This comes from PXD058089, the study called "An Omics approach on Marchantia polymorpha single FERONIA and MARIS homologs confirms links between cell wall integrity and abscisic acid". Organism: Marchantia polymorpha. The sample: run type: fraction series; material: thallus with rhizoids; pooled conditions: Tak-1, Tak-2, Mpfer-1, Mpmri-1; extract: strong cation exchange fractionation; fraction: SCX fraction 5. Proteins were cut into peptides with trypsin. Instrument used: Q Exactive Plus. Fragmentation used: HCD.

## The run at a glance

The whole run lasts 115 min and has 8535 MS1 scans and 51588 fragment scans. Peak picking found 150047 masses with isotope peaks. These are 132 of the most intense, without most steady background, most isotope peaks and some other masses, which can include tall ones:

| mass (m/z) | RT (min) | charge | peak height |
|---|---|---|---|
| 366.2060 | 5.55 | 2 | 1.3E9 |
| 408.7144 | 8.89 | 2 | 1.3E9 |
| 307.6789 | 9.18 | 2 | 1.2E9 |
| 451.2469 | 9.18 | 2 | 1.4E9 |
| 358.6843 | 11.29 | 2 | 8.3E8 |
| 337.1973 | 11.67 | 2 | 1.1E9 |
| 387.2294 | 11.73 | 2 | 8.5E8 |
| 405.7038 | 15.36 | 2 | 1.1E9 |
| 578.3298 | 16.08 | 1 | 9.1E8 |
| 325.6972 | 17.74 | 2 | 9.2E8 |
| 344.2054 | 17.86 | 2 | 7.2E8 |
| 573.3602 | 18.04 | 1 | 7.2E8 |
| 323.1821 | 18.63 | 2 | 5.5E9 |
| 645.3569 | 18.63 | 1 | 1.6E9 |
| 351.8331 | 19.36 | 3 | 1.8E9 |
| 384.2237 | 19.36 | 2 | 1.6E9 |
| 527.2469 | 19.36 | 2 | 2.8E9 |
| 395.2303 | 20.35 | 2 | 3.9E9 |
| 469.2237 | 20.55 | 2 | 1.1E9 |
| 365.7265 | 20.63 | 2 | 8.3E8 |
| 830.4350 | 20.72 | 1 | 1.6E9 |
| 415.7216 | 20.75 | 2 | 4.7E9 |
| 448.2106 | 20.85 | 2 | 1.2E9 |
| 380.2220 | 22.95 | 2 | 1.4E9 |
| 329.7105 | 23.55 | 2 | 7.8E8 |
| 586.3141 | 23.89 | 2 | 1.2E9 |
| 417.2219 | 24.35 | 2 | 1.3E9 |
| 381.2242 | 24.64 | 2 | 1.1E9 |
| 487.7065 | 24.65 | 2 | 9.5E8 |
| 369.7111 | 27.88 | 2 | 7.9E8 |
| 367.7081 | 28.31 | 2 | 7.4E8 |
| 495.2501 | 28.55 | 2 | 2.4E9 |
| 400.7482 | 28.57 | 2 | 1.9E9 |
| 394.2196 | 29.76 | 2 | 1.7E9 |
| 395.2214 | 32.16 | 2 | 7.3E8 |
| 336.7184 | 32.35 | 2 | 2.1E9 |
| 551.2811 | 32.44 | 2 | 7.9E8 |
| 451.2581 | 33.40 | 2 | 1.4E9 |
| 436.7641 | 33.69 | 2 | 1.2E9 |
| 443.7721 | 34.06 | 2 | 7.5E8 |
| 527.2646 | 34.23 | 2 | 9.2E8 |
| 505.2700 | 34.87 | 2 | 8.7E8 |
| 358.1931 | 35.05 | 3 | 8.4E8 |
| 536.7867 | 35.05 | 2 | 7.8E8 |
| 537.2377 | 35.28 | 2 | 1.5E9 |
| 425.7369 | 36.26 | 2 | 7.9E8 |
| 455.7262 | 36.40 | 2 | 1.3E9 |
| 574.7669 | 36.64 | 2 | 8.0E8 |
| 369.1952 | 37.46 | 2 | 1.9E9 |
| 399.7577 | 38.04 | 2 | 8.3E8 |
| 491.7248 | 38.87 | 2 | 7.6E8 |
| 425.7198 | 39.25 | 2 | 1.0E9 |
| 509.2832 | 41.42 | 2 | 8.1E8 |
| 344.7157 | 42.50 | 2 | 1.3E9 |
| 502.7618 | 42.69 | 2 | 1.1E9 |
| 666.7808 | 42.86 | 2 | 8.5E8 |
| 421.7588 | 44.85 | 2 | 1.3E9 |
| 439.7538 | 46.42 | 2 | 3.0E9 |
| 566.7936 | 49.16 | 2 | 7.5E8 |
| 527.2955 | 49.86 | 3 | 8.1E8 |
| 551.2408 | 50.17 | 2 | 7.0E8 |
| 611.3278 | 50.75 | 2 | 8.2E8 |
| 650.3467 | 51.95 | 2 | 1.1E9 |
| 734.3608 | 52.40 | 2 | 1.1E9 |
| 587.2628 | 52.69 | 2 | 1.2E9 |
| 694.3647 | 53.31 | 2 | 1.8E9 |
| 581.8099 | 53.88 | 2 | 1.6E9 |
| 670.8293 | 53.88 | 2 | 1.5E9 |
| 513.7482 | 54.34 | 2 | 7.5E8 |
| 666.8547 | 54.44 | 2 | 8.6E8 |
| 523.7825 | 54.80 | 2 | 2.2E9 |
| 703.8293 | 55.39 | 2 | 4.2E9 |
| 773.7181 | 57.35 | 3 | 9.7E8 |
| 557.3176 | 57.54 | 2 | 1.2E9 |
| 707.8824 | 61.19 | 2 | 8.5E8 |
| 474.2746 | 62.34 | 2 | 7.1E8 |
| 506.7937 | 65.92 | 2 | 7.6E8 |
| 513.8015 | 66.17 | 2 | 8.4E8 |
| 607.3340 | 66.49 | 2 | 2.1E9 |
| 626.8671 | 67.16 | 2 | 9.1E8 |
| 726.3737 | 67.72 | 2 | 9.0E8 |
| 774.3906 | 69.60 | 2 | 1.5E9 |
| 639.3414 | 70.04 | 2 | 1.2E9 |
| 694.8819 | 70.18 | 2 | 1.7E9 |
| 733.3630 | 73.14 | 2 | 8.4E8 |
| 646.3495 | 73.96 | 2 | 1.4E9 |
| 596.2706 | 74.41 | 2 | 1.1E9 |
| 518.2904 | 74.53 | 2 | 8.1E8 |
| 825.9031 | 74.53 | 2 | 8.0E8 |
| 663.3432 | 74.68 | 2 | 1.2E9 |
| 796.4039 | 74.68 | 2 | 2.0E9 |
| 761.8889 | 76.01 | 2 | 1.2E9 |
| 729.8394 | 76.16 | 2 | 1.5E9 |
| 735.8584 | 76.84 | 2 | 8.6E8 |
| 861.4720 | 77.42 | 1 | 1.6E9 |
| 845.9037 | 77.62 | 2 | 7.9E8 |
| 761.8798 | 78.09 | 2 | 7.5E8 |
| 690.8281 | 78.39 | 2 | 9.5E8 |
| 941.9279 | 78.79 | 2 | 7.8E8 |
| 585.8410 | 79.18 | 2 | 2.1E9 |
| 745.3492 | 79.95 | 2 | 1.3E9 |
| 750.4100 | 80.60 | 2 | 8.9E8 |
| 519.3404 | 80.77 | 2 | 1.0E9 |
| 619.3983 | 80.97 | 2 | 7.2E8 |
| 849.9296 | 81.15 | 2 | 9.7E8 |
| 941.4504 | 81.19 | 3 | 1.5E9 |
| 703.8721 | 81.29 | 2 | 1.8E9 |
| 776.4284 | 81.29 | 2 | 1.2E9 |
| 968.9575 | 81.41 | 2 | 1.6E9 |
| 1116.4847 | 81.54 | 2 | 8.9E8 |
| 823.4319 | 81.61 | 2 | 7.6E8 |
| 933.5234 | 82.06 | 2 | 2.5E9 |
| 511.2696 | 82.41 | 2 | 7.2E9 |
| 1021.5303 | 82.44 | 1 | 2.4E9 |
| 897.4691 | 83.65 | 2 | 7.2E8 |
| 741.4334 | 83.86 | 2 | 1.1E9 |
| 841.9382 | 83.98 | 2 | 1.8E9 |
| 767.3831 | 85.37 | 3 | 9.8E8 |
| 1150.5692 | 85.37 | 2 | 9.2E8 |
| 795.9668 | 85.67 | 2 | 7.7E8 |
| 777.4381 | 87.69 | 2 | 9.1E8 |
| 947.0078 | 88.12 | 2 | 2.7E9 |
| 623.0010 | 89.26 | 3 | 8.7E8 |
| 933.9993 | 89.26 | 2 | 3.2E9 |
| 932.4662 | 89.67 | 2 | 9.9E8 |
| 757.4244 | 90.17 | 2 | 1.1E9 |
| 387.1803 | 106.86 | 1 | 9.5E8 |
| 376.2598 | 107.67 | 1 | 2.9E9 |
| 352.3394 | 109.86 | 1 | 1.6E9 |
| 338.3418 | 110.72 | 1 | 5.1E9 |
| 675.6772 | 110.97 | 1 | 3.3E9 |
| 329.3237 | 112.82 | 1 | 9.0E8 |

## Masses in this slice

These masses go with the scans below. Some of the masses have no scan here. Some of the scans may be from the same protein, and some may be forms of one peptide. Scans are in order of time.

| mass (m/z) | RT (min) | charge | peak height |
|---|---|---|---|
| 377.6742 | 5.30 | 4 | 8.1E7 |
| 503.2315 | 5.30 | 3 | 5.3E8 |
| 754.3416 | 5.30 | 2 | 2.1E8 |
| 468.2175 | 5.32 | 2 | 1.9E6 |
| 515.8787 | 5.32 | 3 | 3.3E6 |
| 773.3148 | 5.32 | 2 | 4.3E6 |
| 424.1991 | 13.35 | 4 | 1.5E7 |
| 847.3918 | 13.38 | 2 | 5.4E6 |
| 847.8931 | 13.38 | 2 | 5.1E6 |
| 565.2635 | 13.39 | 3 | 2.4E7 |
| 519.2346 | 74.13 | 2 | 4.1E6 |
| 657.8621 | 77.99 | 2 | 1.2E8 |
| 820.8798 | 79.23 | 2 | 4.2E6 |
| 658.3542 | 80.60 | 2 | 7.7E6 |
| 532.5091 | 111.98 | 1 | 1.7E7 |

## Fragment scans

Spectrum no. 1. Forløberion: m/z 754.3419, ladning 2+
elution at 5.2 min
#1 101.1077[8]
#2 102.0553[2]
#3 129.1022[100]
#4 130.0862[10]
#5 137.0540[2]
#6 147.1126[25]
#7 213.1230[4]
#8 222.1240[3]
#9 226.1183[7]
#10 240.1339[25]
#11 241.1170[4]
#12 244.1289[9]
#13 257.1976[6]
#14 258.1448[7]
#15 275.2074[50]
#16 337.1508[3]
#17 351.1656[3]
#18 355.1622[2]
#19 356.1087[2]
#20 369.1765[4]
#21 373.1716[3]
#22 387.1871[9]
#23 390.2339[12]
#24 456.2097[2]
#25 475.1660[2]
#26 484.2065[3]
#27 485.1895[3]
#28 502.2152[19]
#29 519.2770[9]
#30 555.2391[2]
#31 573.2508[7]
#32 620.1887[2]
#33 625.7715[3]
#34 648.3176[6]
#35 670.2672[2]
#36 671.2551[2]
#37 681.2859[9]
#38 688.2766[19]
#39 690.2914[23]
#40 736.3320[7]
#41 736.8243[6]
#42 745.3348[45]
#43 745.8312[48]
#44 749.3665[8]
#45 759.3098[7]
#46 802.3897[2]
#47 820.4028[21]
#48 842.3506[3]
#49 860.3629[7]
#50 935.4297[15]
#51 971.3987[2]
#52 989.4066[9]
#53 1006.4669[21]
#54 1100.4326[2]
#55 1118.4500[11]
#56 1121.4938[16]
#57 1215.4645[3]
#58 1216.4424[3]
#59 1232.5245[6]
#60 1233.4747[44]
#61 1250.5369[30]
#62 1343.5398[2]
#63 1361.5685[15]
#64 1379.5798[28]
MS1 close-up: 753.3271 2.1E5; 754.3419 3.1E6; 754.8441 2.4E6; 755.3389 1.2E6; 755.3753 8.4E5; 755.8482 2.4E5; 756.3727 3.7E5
Top candidate: KEEDADATEEDKK
Certainty: 99%
From: 40S ribosomal protein S8 (AXG93_4343s1180, A0A176VVF4)
Peak assignments: 101.1077 [a1], 102.0553 [immonium E], 129.1022 [y1-H2O], 130.0862 [y1-NH3], 147.1126 [y1], 240.1339 [b2-H2O], 241.1170 [b2-NH3], 244.1289 [DK internal], 257.1976 [y2-H2O], 258.1448 [b2], 275.2074 [y2], 355.1622 [EDK-H2O internal], 369.1765 [b3-H2O], 373.1716 [EDK internal], 387.1871 [b3], 390.2339 [y3], 475.1660 [TEED internal], 484.2065 [b4-H2O], 485.1895 [b4-NH3], 502.2152 [b4], 519.2770 [y4], 555.2391 [b5-H2O], 573.2508 [b5], 625.7715 [y11++], 648.3176 [y5], 670.2672 [b6-H2O], 671.2551 [b6-NH3], 681.2859 [b12++], 688.2766 [b6], 690.2914 [y12++], 745.3348 [precursor-H2O++], 745.8312 [precursor-NH3++], 749.3665 [y6], 759.3098 [b7], 802.3897 [y7-H2O], 820.4028 [y7], 842.3506 [b8-H2O], 860.3629 [b8], 935.4297 [y8], 971.3987 [b9-H2O], 989.4066 [b9], 1006.4669 [y9], 1100.4326 [b10-H2O], 1118.4500 [b10], 1121.4938 [y10], 1215.4645 [b11-H2O], 1216.4424 [b11-NH3], 1232.5245 [y11-H2O], 1233.4747 [b11], 1250.5369 [y11], 1361.5685 [b12], 1379.5798 [y12]

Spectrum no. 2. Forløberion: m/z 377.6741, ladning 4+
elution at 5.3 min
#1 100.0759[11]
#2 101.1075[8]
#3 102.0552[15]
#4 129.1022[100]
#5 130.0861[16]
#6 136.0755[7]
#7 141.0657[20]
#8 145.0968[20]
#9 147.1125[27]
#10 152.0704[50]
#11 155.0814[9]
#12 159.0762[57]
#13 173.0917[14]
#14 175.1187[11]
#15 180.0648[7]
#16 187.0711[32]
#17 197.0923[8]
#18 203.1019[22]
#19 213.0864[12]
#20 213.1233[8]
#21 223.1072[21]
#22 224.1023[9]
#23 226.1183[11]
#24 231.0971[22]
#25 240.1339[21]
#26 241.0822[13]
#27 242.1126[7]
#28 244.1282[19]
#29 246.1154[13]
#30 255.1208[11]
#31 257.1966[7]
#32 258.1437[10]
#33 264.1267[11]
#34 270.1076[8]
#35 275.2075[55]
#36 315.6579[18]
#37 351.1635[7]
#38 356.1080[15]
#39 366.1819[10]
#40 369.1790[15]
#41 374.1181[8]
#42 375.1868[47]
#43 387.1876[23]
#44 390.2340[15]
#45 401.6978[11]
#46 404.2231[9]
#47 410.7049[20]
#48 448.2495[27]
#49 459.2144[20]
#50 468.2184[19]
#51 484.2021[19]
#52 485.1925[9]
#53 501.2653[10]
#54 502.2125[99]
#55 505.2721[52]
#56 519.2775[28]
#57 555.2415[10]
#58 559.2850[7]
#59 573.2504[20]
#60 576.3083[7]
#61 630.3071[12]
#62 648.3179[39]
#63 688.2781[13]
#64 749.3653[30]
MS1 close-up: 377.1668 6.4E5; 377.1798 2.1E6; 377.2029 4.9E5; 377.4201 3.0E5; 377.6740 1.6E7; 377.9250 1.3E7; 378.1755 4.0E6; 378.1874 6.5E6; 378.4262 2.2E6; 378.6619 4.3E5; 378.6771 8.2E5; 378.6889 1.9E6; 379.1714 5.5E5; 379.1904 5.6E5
The same neutral mass as scan 1, at another charge and at about the same time. The peaks in common include that scan's b5, b6, y1, y2, y3, y4, y5 and y6.
Top candidate: KEEDADATEEDKK
Certainty: 99%
From: 40S ribosomal protein S8 (AXG93_4343s1180, A0A176VVF4)
Peak assignments: 101.1075 [a1], 102.0552 [immonium E], 129.1022 [y1-H2O], 130.0861 [y1-NH3], 145.0968 [AT-CO internal], 147.1125 [y1], 155.0814 [AT-H2O internal], 159.0762 [DA-CO internal], 173.0917 [AT internal], 187.0711 [DA internal], 203.1019 [TE-CO internal], 213.0864 [TE-H2O internal], 231.0971 [TE internal], 240.1339 [b2-H2O], 244.1282 [DK internal], 257.1966 [y2-H2O], 258.1437 [b2], 275.2075 [y2], 315.6579 [y5-H2O++], 356.1080 [EED-H2O internal], 366.1819 [y6-H2O++], 369.1790 [b3-H2O], 374.1181 [EED internal], 375.1868 [y6++], 387.1876 [b3], 390.2340 [y3], 401.6978 [y7-H2O++], 410.7049 [y7++], 459.2144 [y8-H2O++], 468.2184 [y8++], 484.2021 [b4-H2O], 501.2653 [y4-H2O], 502.2125 [b4], 519.2775 [y4], 555.2415 [b5-H2O], 573.2504 [b5], 630.3071 [y5-H2O], 648.3179 [y5], 688.2781 [b6], 749.3653 [y6]

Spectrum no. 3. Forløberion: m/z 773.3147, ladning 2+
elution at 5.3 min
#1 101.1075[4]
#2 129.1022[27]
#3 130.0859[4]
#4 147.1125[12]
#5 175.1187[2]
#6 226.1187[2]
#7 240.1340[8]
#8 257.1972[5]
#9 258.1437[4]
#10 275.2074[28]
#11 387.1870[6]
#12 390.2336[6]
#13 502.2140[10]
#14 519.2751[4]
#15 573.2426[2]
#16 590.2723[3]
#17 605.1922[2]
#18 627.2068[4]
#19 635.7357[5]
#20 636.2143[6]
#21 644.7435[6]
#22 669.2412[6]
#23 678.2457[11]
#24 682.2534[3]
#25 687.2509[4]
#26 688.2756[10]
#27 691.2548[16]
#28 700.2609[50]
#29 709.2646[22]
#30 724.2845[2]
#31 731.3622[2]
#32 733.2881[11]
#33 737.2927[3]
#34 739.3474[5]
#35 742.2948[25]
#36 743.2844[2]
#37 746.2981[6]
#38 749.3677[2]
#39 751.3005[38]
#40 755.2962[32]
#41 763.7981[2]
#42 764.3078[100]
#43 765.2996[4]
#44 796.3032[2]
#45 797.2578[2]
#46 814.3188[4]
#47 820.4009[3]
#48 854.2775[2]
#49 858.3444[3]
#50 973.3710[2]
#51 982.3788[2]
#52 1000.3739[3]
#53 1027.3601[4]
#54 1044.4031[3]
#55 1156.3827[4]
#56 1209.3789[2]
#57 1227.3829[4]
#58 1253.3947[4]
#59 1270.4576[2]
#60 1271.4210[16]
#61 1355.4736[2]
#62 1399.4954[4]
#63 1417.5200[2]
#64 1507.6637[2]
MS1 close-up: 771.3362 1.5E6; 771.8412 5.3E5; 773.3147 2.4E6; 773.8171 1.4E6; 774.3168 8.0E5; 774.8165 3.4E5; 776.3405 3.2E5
Compared with scan 1, the neutral mass is about 37.95 Da heavier. The peaks in common include that scan's b4, b5, y1, y2, y3, y4, y6 and y7. Shifted by that mass: that scan's b7 to 797.2578, b9 to 1027.3601, b10 to 1156.3827, b11 to 1271.4210, b12 to 1399.4954.
Top candidate: KEEDADATEEDKK with a calcium ion in place of two protons (+37.947 Da); the site is not settled
Certainty: 90%
From: 40S ribosomal protein S8 (AXG93_4343s1180, A0A176VVF4)
Peak assignments: 101.1075 [a1], 129.1022 [y1-H2O], 130.0859 [y1-NH3], 147.1125 [y1], 240.1340 [b2-H2O], 257.1972 [y2-H2O], 258.1437 [b2], 275.2074 [y2], 387.1870 [b3], 390.2336 [y3], 502.2140 [b4], 519.2751 [y4], 573.2426 [b5], 627.2068 [b11-H2O++], 635.7357 [y11-H2O++], 636.2143 [b11++], 644.7435 [y11++], 691.2548 [b12-H2O++], 700.2609 [b12++], 709.2646 [y12++], 731.3622 [y6-H2O], 749.3677 [y6], 764.3078 [precursor-H2O++], 797.2578 [b7], 820.4009 [y7], 973.3710 [y8], 1027.3601 [b9], 1044.4031 [y9], 1156.3827 [b10], 1253.3947 [b11-H2O], 1270.4576 [y11-H2O], 1271.4210 [b11], 1399.4954 [b12], 1417.5200 [y12]

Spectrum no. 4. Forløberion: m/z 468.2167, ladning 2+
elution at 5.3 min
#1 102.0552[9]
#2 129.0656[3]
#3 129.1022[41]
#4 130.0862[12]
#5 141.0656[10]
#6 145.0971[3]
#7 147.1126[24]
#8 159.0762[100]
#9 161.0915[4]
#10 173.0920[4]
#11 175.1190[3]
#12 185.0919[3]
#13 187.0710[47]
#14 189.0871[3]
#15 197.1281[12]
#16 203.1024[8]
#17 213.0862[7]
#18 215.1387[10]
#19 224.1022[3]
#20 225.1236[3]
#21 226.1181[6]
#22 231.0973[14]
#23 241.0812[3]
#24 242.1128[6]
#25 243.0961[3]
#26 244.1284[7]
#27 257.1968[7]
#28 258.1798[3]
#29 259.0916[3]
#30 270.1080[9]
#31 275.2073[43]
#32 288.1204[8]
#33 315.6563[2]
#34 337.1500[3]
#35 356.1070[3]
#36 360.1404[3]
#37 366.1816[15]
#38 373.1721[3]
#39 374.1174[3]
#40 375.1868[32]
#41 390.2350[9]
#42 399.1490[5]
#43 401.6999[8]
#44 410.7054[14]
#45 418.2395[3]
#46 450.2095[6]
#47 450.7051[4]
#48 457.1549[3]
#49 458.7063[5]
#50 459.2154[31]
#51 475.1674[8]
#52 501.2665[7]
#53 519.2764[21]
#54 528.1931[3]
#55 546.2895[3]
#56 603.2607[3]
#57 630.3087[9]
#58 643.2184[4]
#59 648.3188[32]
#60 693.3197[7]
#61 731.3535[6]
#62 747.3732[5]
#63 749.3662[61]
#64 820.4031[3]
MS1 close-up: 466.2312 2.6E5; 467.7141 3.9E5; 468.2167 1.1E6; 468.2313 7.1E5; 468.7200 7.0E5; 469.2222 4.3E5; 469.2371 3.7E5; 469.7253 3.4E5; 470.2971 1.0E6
Against scan 2, this peptide measures about 572.25 Da lighter. The two peak together, so the shorter may have broken off the longer in the ion source. Recurring here: scan 2's y1, y2, y3, y4, y5, y6, y6++ and y7++.
Top candidate: DATEEDKK
Certainty: 90%
From: 40S ribosomal protein S8 (AXG93_4343s1180, A0A176VVF4)
Peak assignments: 102.0552 [immonium E], 129.1022 [y1-H2O], 130.0862 [y1-NH3], 145.0971 [AT-CO internal], 147.1126 [y1], 159.0762 [a2], 173.0920 [AT internal], 187.0710 [b2], 203.1024 [TE-CO internal], 213.0862 [TE-H2O internal], 231.0973 [TE internal], 241.0812 [EE-H2O internal], 244.1284 [DK internal], 257.1968 [y2-H2O], 258.1798 [y2-NH3], 259.0916 [EE internal], 270.1080 [b3-H2O], 275.2073 [y2], 288.1204 [b3], 315.6563 [y5-H2O++], 356.1070 [EED-H2O internal], 360.1404 [TEE internal], 366.1816 [y6-H2O++], 373.1721 [EDK internal], 374.1174 [EED internal], 375.1868 [y6++], 390.2350 [y3], 399.1490 [b4-H2O], 401.6999 [y7-H2O++], 410.7054 [y7++], 459.2154 [precursor-H2O++], 475.1674 [TEED internal], 501.2665 [y4-H2O], 519.2764 [y4], 528.1931 [b5-H2O], 630.3087 [y5-H2O], 643.2184 [b6-H2O], 648.3188 [y5], 731.3535 [y6-H2O], 749.3662 [y6], 820.4031 [y7]

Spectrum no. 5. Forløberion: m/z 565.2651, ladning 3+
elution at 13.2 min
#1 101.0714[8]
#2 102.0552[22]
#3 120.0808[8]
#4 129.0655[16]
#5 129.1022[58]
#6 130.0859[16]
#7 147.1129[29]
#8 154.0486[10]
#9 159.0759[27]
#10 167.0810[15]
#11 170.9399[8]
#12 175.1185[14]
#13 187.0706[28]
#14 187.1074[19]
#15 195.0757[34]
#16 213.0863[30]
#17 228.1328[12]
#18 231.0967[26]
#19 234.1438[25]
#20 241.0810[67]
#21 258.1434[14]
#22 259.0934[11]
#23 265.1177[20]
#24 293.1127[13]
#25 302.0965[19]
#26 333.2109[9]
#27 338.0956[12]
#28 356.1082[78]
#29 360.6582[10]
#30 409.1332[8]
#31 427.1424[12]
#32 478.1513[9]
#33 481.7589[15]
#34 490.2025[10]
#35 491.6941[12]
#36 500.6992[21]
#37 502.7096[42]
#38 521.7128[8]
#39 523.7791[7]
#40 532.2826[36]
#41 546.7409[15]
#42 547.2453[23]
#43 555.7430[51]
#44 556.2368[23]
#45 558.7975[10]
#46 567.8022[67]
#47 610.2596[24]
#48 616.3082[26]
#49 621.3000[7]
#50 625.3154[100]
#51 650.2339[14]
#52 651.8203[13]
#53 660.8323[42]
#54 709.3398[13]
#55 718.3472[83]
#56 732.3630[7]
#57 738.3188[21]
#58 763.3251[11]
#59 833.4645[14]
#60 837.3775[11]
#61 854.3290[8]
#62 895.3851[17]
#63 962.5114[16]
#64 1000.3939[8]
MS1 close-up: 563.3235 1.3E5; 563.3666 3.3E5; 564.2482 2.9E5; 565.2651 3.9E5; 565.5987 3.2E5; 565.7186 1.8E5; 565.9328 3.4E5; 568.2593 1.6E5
Top candidate: EEDADATEEDKKVSK
Certainty: 99%
From: 40S ribosomal protein S8 (AXG93_4343s1180, A0A176VVF4)
Peak assignments: 102.0552 [a1], 129.1022 [y1-H2O], 130.0859 [y1-NH3], 147.1129 [y1], 159.0759 [DA-CO internal], 187.0706 [DA internal], 187.1074 [VS internal], 231.0967 [a2], 234.1438 [y2], 241.0810 [b2-H2O], 259.0934 [b2], 302.0965 [DAD internal], 333.2109 [y3], 356.1082 [b3-H2O], 427.1424 [b4-H2O], 481.7589 [y8++], 532.2826 [y9++], 558.7975 [y10-H2O++], 567.8022 [y10++], 616.3082 [y11-H2O++], 625.3154 [y11++], 651.8203 [y12-H2O++], 660.8323 [y12++], 709.3398 [y13-H2O++], 718.3472 [y13++], 833.4645 [y7], 962.5114 [y8]

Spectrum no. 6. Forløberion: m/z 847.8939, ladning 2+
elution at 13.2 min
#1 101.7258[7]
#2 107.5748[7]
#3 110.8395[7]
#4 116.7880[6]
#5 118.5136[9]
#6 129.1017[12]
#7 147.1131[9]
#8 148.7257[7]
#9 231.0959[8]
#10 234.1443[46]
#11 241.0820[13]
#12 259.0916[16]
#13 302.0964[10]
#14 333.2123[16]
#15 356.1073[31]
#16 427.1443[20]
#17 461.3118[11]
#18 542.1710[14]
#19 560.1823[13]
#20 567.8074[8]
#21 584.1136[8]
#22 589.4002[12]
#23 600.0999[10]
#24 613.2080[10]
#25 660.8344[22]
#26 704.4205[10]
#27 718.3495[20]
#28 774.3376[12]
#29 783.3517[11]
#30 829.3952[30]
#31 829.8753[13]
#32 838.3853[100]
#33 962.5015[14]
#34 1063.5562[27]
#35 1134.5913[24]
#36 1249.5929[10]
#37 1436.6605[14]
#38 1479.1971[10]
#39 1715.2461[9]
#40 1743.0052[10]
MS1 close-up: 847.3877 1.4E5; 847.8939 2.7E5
Top candidate: EEDADATEEDKKVSK isolated at M+1
Certainty: 99%
From: 40S ribosomal protein S8 (AXG93_4343s1180, A0A176VVF4)
Peak assignments: 129.1017 [y1-H2O], 147.1131 [y1], 231.0959 [a2], 234.1443 [y2], 241.0820 [b2-H2O], 259.0916 [b2], 302.0964 [DAD internal], 333.2123 [y3], 356.1073 [b3-H2O], 427.1443 [b4-H2O], 461.3118 [y4], 542.1710 [b5-H2O], 560.1823 [b5], 567.8074 [y10++], 589.4002 [y5], 613.2080 [b6-H2O], 660.8344 [y12++], 704.4205 [y6], 718.3495 [y13++], 774.3376 [b14++], 838.3853 [precursor-H2O++], 962.5015 [y8], 1063.5562 [y9], 1134.5913 [y10]

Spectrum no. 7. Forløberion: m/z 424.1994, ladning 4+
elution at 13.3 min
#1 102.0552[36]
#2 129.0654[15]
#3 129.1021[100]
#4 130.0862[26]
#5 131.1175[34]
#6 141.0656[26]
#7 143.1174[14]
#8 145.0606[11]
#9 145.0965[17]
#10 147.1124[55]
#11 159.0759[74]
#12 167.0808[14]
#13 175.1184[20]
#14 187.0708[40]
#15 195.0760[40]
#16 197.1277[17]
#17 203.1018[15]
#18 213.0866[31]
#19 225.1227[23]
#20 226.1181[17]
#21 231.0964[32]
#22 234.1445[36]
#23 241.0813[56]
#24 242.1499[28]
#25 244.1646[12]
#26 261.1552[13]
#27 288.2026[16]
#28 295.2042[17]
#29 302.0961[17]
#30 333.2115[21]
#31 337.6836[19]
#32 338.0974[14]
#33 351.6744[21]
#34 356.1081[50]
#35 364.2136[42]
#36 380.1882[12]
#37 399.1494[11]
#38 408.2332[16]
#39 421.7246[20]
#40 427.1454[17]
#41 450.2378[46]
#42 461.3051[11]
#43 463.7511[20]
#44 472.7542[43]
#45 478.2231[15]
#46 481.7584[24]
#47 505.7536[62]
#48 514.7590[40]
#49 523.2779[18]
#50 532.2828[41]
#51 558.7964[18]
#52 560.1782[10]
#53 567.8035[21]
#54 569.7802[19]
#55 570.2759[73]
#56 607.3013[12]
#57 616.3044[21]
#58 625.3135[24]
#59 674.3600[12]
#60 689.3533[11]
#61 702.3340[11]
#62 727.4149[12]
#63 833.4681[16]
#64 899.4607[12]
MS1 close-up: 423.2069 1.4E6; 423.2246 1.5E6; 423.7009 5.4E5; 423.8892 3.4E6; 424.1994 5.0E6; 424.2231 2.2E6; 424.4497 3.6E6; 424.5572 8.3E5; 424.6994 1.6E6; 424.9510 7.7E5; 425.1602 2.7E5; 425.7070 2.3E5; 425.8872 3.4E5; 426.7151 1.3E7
Same neutral mass as scan 5, in a different charge state and at about the same time. Recurring here: that scan's y1, y2, y3, y7, y8++, y9++, y10++ and y11++.
Top candidate: EEDADATEEDKKVSK
Certainty: 99%
From: 40S ribosomal protein S8 (AXG93_4343s1180, A0A176VVF4)
Peak assignments: 102.0552 [a1], 129.1021 [y1-H2O], 130.0862 [y1-NH3], 147.1124 [y1], 231.0964 [a2], 234.1445 [y2], 241.0813 [b2-H2O], 295.2042 [y5++], 302.0961 [DAD internal], 333.2115 [y3], 356.1081 [b3-H2O], 408.2332 [y7-H2O++], 427.1454 [b4-H2O], 461.3051 [y4], 472.7542 [y8-H2O++], 481.7584 [y8++], 523.2779 [y9-H2O++], 532.2828 [y9++], 558.7964 [y10-H2O++], 560.1782 [b5], 567.8035 [y10++], 616.3044 [y11-H2O++], 625.3135 [y11++], 833.4681 [y7]

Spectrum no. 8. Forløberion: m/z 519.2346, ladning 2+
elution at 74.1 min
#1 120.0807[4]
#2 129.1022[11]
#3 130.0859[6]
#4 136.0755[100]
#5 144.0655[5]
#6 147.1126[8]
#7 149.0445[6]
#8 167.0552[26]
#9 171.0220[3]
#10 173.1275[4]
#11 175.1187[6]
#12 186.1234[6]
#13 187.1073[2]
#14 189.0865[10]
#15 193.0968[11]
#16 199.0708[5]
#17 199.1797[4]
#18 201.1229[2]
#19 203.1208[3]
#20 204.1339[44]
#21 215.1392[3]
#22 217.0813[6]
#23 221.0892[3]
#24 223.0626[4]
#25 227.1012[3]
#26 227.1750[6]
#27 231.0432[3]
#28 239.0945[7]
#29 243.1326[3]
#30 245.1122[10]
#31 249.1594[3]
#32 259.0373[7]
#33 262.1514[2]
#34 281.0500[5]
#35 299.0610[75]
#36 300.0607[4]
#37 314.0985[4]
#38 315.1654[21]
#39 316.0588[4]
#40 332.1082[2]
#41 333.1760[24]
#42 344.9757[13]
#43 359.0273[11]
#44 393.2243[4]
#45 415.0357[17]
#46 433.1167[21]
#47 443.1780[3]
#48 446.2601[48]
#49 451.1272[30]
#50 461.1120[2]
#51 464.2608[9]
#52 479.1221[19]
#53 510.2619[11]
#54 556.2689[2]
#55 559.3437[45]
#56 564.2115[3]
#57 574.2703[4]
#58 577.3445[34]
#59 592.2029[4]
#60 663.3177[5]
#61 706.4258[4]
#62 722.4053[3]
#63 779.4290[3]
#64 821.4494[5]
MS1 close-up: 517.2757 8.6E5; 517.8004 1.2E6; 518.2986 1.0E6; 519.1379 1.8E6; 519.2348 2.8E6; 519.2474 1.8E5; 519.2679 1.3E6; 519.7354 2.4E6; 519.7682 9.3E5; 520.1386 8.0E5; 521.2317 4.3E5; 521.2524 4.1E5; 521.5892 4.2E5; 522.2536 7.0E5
Top candidate: C(+39.99)DGYILEGK
Certainty: 75%
From: 40S ribosomal protein S8 (AXG93_4343s1180, A0A176VVF4), if the peptide is right
Peak assignments: 129.1022 [y1-H2O], 130.0859 [y1-NH3], 136.0755 [immonium Y], 147.1126 [y1], 186.1234 [y2-H2O], 187.1073 [y2-NH3], 199.1797 [IL-CO internal], 204.1339 [y2], 215.1392 [LE-CO internal], 227.1750 [IL internal], 231.0432 [a2], 243.1326 [LE internal], 259.0373 [b2], 315.1654 [y3-H2O], 316.0588 [b3], 333.1760 [y3], 446.2601 [y4], 451.1272 [a4], 461.1120 [b4-H2O], 479.1221 [b4], 559.3437 [y5], 564.2115 [a5], 592.2029 [b5], 722.4053 [y6], 779.4290 [y7]

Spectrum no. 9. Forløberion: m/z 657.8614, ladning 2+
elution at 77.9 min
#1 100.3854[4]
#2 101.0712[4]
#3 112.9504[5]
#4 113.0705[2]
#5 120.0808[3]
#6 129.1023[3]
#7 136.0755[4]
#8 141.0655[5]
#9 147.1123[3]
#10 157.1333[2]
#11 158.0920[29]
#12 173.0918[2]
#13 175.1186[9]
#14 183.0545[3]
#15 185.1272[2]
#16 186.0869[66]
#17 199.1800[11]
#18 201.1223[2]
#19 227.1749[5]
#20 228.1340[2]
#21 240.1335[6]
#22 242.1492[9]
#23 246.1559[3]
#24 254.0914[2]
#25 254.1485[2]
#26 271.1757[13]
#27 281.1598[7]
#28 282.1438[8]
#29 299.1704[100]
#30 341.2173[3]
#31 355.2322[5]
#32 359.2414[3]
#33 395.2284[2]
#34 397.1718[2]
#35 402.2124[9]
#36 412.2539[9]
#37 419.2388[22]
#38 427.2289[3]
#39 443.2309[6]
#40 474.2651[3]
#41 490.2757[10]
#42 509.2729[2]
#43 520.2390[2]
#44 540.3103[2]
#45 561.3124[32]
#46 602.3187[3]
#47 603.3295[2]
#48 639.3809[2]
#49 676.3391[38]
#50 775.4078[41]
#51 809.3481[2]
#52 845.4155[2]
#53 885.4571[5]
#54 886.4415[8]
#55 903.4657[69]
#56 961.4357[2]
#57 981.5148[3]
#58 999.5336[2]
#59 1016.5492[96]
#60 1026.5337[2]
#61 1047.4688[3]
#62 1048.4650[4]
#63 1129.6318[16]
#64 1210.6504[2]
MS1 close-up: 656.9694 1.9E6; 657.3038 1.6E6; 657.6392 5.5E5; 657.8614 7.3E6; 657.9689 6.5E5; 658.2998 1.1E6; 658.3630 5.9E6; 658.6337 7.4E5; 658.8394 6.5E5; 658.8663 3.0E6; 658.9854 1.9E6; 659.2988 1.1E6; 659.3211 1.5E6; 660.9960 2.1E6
Top candidate: NAIIQVDAAPFR
Certainty: 99%
From: 40S ribosomal protein S8 (AXG93_4343s1180, A0A176VVF4)
Peak assignments: 101.0712 [immonium Q], 120.0808 [immonium F], 157.1333 [AI-CO internal], 158.0920 [a2], 175.1186 [y1], 185.1272 [AI internal], 186.0869 [b2], 199.1800 [II-CO internal], 227.1749 [II internal], 228.1340 [QV internal], 240.1335 [AAP internal], 242.1492 [IQ internal], 271.1757 [a3], 281.1598 [b3-H2O], 282.1438 [b3-NH3], 299.1704 [b3], 341.2173 [IQV internal], 355.2322 [IIQ internal], 395.2284 [b4-NH3], 402.2124 [y3-NH3], 412.2539 [b4], 419.2388 [y3], 443.2309 [y8-H2O++], 490.2757 [y4], 540.3103 [b5], 561.3124 [y5], 639.3809 [b6], 676.3391 [y6], 775.4078 [y7], 885.4571 [y8-H2O], 886.4415 [y8-NH3], 903.4657 [y8], 1016.5492 [y9], 1129.6318 [y10]

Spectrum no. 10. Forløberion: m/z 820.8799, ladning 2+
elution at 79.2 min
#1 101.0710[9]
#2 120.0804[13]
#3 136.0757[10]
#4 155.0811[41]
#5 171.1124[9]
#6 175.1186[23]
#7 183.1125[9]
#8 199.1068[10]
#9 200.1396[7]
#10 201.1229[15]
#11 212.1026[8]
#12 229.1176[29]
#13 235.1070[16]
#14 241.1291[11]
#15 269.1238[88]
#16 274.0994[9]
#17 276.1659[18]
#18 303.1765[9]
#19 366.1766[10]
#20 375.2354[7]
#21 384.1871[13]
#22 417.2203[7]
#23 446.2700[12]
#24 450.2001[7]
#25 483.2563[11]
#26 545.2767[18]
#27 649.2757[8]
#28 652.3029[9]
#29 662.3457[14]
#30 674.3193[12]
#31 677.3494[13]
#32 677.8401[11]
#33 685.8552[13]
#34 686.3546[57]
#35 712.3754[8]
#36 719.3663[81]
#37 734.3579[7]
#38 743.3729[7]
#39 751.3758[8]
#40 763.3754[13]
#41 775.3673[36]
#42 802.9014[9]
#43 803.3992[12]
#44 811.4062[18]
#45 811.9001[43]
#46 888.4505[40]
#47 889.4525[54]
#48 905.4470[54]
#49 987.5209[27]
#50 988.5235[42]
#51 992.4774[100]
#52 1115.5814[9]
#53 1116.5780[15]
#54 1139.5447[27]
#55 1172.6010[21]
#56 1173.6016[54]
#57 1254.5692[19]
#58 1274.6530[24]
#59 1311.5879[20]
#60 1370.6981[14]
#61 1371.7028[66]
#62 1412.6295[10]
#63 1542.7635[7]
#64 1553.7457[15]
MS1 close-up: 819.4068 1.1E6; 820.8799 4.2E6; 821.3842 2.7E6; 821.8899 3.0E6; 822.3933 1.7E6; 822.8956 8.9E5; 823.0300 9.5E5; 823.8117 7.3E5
Top candidate: LDTGN(+0.98)FSWGSEAVTR
Certainty: 99%
From: 40S ribosomal protein S8 (AXG93_4343s1180, A0A176VVF4)
Peak assignments: 120.0804 [immonium F], 175.1186 [y1], 201.1229 [a2], 229.1176 [b2], 276.1659 [y2], 375.2354 [y3], 446.2700 [y4], 649.2757 [b6], 662.3457 [y6], 719.3663 [y7], 905.4470 [y8], 992.4774 [y9], 1139.5447 [y10], 1254.5692 [y11], 1311.5879 [y12], 1412.6295 [y13]

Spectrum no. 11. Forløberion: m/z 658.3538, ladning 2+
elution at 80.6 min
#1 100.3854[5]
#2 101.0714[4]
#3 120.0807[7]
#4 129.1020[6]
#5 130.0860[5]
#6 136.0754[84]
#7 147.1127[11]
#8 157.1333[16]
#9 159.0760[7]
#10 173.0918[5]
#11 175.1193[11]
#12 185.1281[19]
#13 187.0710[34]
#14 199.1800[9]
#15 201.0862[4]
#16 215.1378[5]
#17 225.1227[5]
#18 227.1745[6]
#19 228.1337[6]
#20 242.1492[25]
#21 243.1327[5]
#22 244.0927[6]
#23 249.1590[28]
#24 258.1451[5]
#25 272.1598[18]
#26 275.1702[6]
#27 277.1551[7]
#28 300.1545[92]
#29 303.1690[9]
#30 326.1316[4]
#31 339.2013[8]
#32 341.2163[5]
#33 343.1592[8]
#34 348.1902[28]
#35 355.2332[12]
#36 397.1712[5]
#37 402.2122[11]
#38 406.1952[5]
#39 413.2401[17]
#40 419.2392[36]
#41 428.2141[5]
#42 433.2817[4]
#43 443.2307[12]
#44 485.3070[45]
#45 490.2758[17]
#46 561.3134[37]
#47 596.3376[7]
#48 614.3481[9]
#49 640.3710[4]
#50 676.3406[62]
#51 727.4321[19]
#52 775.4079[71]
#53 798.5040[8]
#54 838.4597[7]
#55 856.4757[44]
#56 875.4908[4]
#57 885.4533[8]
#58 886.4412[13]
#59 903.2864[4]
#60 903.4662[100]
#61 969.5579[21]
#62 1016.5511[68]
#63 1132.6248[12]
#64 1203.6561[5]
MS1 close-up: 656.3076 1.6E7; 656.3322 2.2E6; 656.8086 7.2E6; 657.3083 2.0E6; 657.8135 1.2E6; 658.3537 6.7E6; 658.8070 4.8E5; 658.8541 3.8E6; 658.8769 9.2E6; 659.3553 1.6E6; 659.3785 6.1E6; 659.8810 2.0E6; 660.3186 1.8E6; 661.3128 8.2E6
Relative to scan 9, this peptide measures about 0.98 Da heavier. Recurring here: that scan's y1, y3, y4, y5, y6, y7, y8 and y9. Shifted by that mass: scan 9's b2 to 187.0710, b3 to 300.1545, b4 to 413.2401, b6 to 640.3710.
Top candidate: N(+0.98)AIIQVDAAPFR
Certainty: 98%
From: 40S ribosomal protein S8 (AXG93_4343s1180, A0A176VVF4)
Peak assignments: 101.0714 [immonium Q], 120.0807 [immonium F], 157.1333 [AI-CO internal], 159.0760 [a2], 175.1193 [y1], 185.1281 [AI internal], 187.0710 [b2], 199.1800 [II-CO internal], 227.1745 [II internal], 228.1337 [QV internal], 242.1492 [IQ internal], 272.1598 [a3], 300.1545 [b3], 341.2163 [IQV internal], 343.1592 [QVD internal], 355.2332 [IIQ internal], 402.2122 [y3-NH3], 413.2401 [b4], 419.2392 [y3], 443.2307 [y8-H2O++], 490.2758 [y4], 561.3134 [y5], 640.3710 [b6], 676.3406 [y6], 775.4079 [y7], 885.4533 [y8-H2O], 886.4412 [y8-NH3], 903.4662 [y8], 1016.5511 [y9]

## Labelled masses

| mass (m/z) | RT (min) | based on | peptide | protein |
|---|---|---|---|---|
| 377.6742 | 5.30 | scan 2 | KEEDADATEEDKK | 40S ribosomal protein S8 (A0A176VVF4) |
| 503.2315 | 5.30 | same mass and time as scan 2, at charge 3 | KEEDADATEEDKK | 40S ribosomal protein S8 (A0A176VVF4) |
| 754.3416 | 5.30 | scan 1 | KEEDADATEEDKK | 40S ribosomal protein S8 (A0A176VVF4) |
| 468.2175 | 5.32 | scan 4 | DATEEDKK | 40S ribosomal protein S8 (A0A176VVF4) |
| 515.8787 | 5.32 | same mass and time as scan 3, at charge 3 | KEEDADATEEDKK + a calcium ion in place of two protons (+37.947 Da) (site open) | 40S ribosomal protein S8 (A0A176VVF4) |
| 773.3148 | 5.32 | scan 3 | KEEDADATEEDKK plus a calcium ion in place of two protons (+37.947 Da), site not determined | 40S ribosomal protein S8 (A0A176VVF4) |
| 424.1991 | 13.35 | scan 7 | EEDADATEEDKKVSK | 40S ribosomal protein S8 (A0A176VVF4) |
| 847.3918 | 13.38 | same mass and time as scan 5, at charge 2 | EEDADATEEDKKVSK | 40S ribosomal protein S8 (A0A176VVF4) |
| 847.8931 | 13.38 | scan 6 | EEDADATEEDKKVSK isolated at M+1 | 40S ribosomal protein S8 (A0A176VVF4) |
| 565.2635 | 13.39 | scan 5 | EEDADATEEDKKVSK | 40S ribosomal protein S8 (A0A176VVF4) |
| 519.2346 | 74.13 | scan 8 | C(+39.99)DGYILEGK (uncertain) | 40S ribosomal protein S8 (A0A176VVF4), if the peptide is right |
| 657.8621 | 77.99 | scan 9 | NAIIQVDAAPFR | 40S ribosomal protein S8 (A0A176VVF4) |
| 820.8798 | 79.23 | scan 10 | LDTGN(+0.98)FSWGSEAVTR | 40S ribosomal protein S8 (A0A176VVF4) |
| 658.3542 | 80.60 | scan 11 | N(+0.98)AIIQVDAAPFR | 40S ribosomal protein S8 (A0A176VVF4) |
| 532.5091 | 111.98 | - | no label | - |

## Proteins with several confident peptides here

- Scans 1, 2, 3, 4, 5, 6, 7, 9, 10 and 11: 5 peptides of 40S ribosomal protein S8 (AXG93_4343s1180, A0A176VVF4). These scans cover residues 61-75, 100-111 and 133-148 of its 219 residues. Scan 8 may belong here too.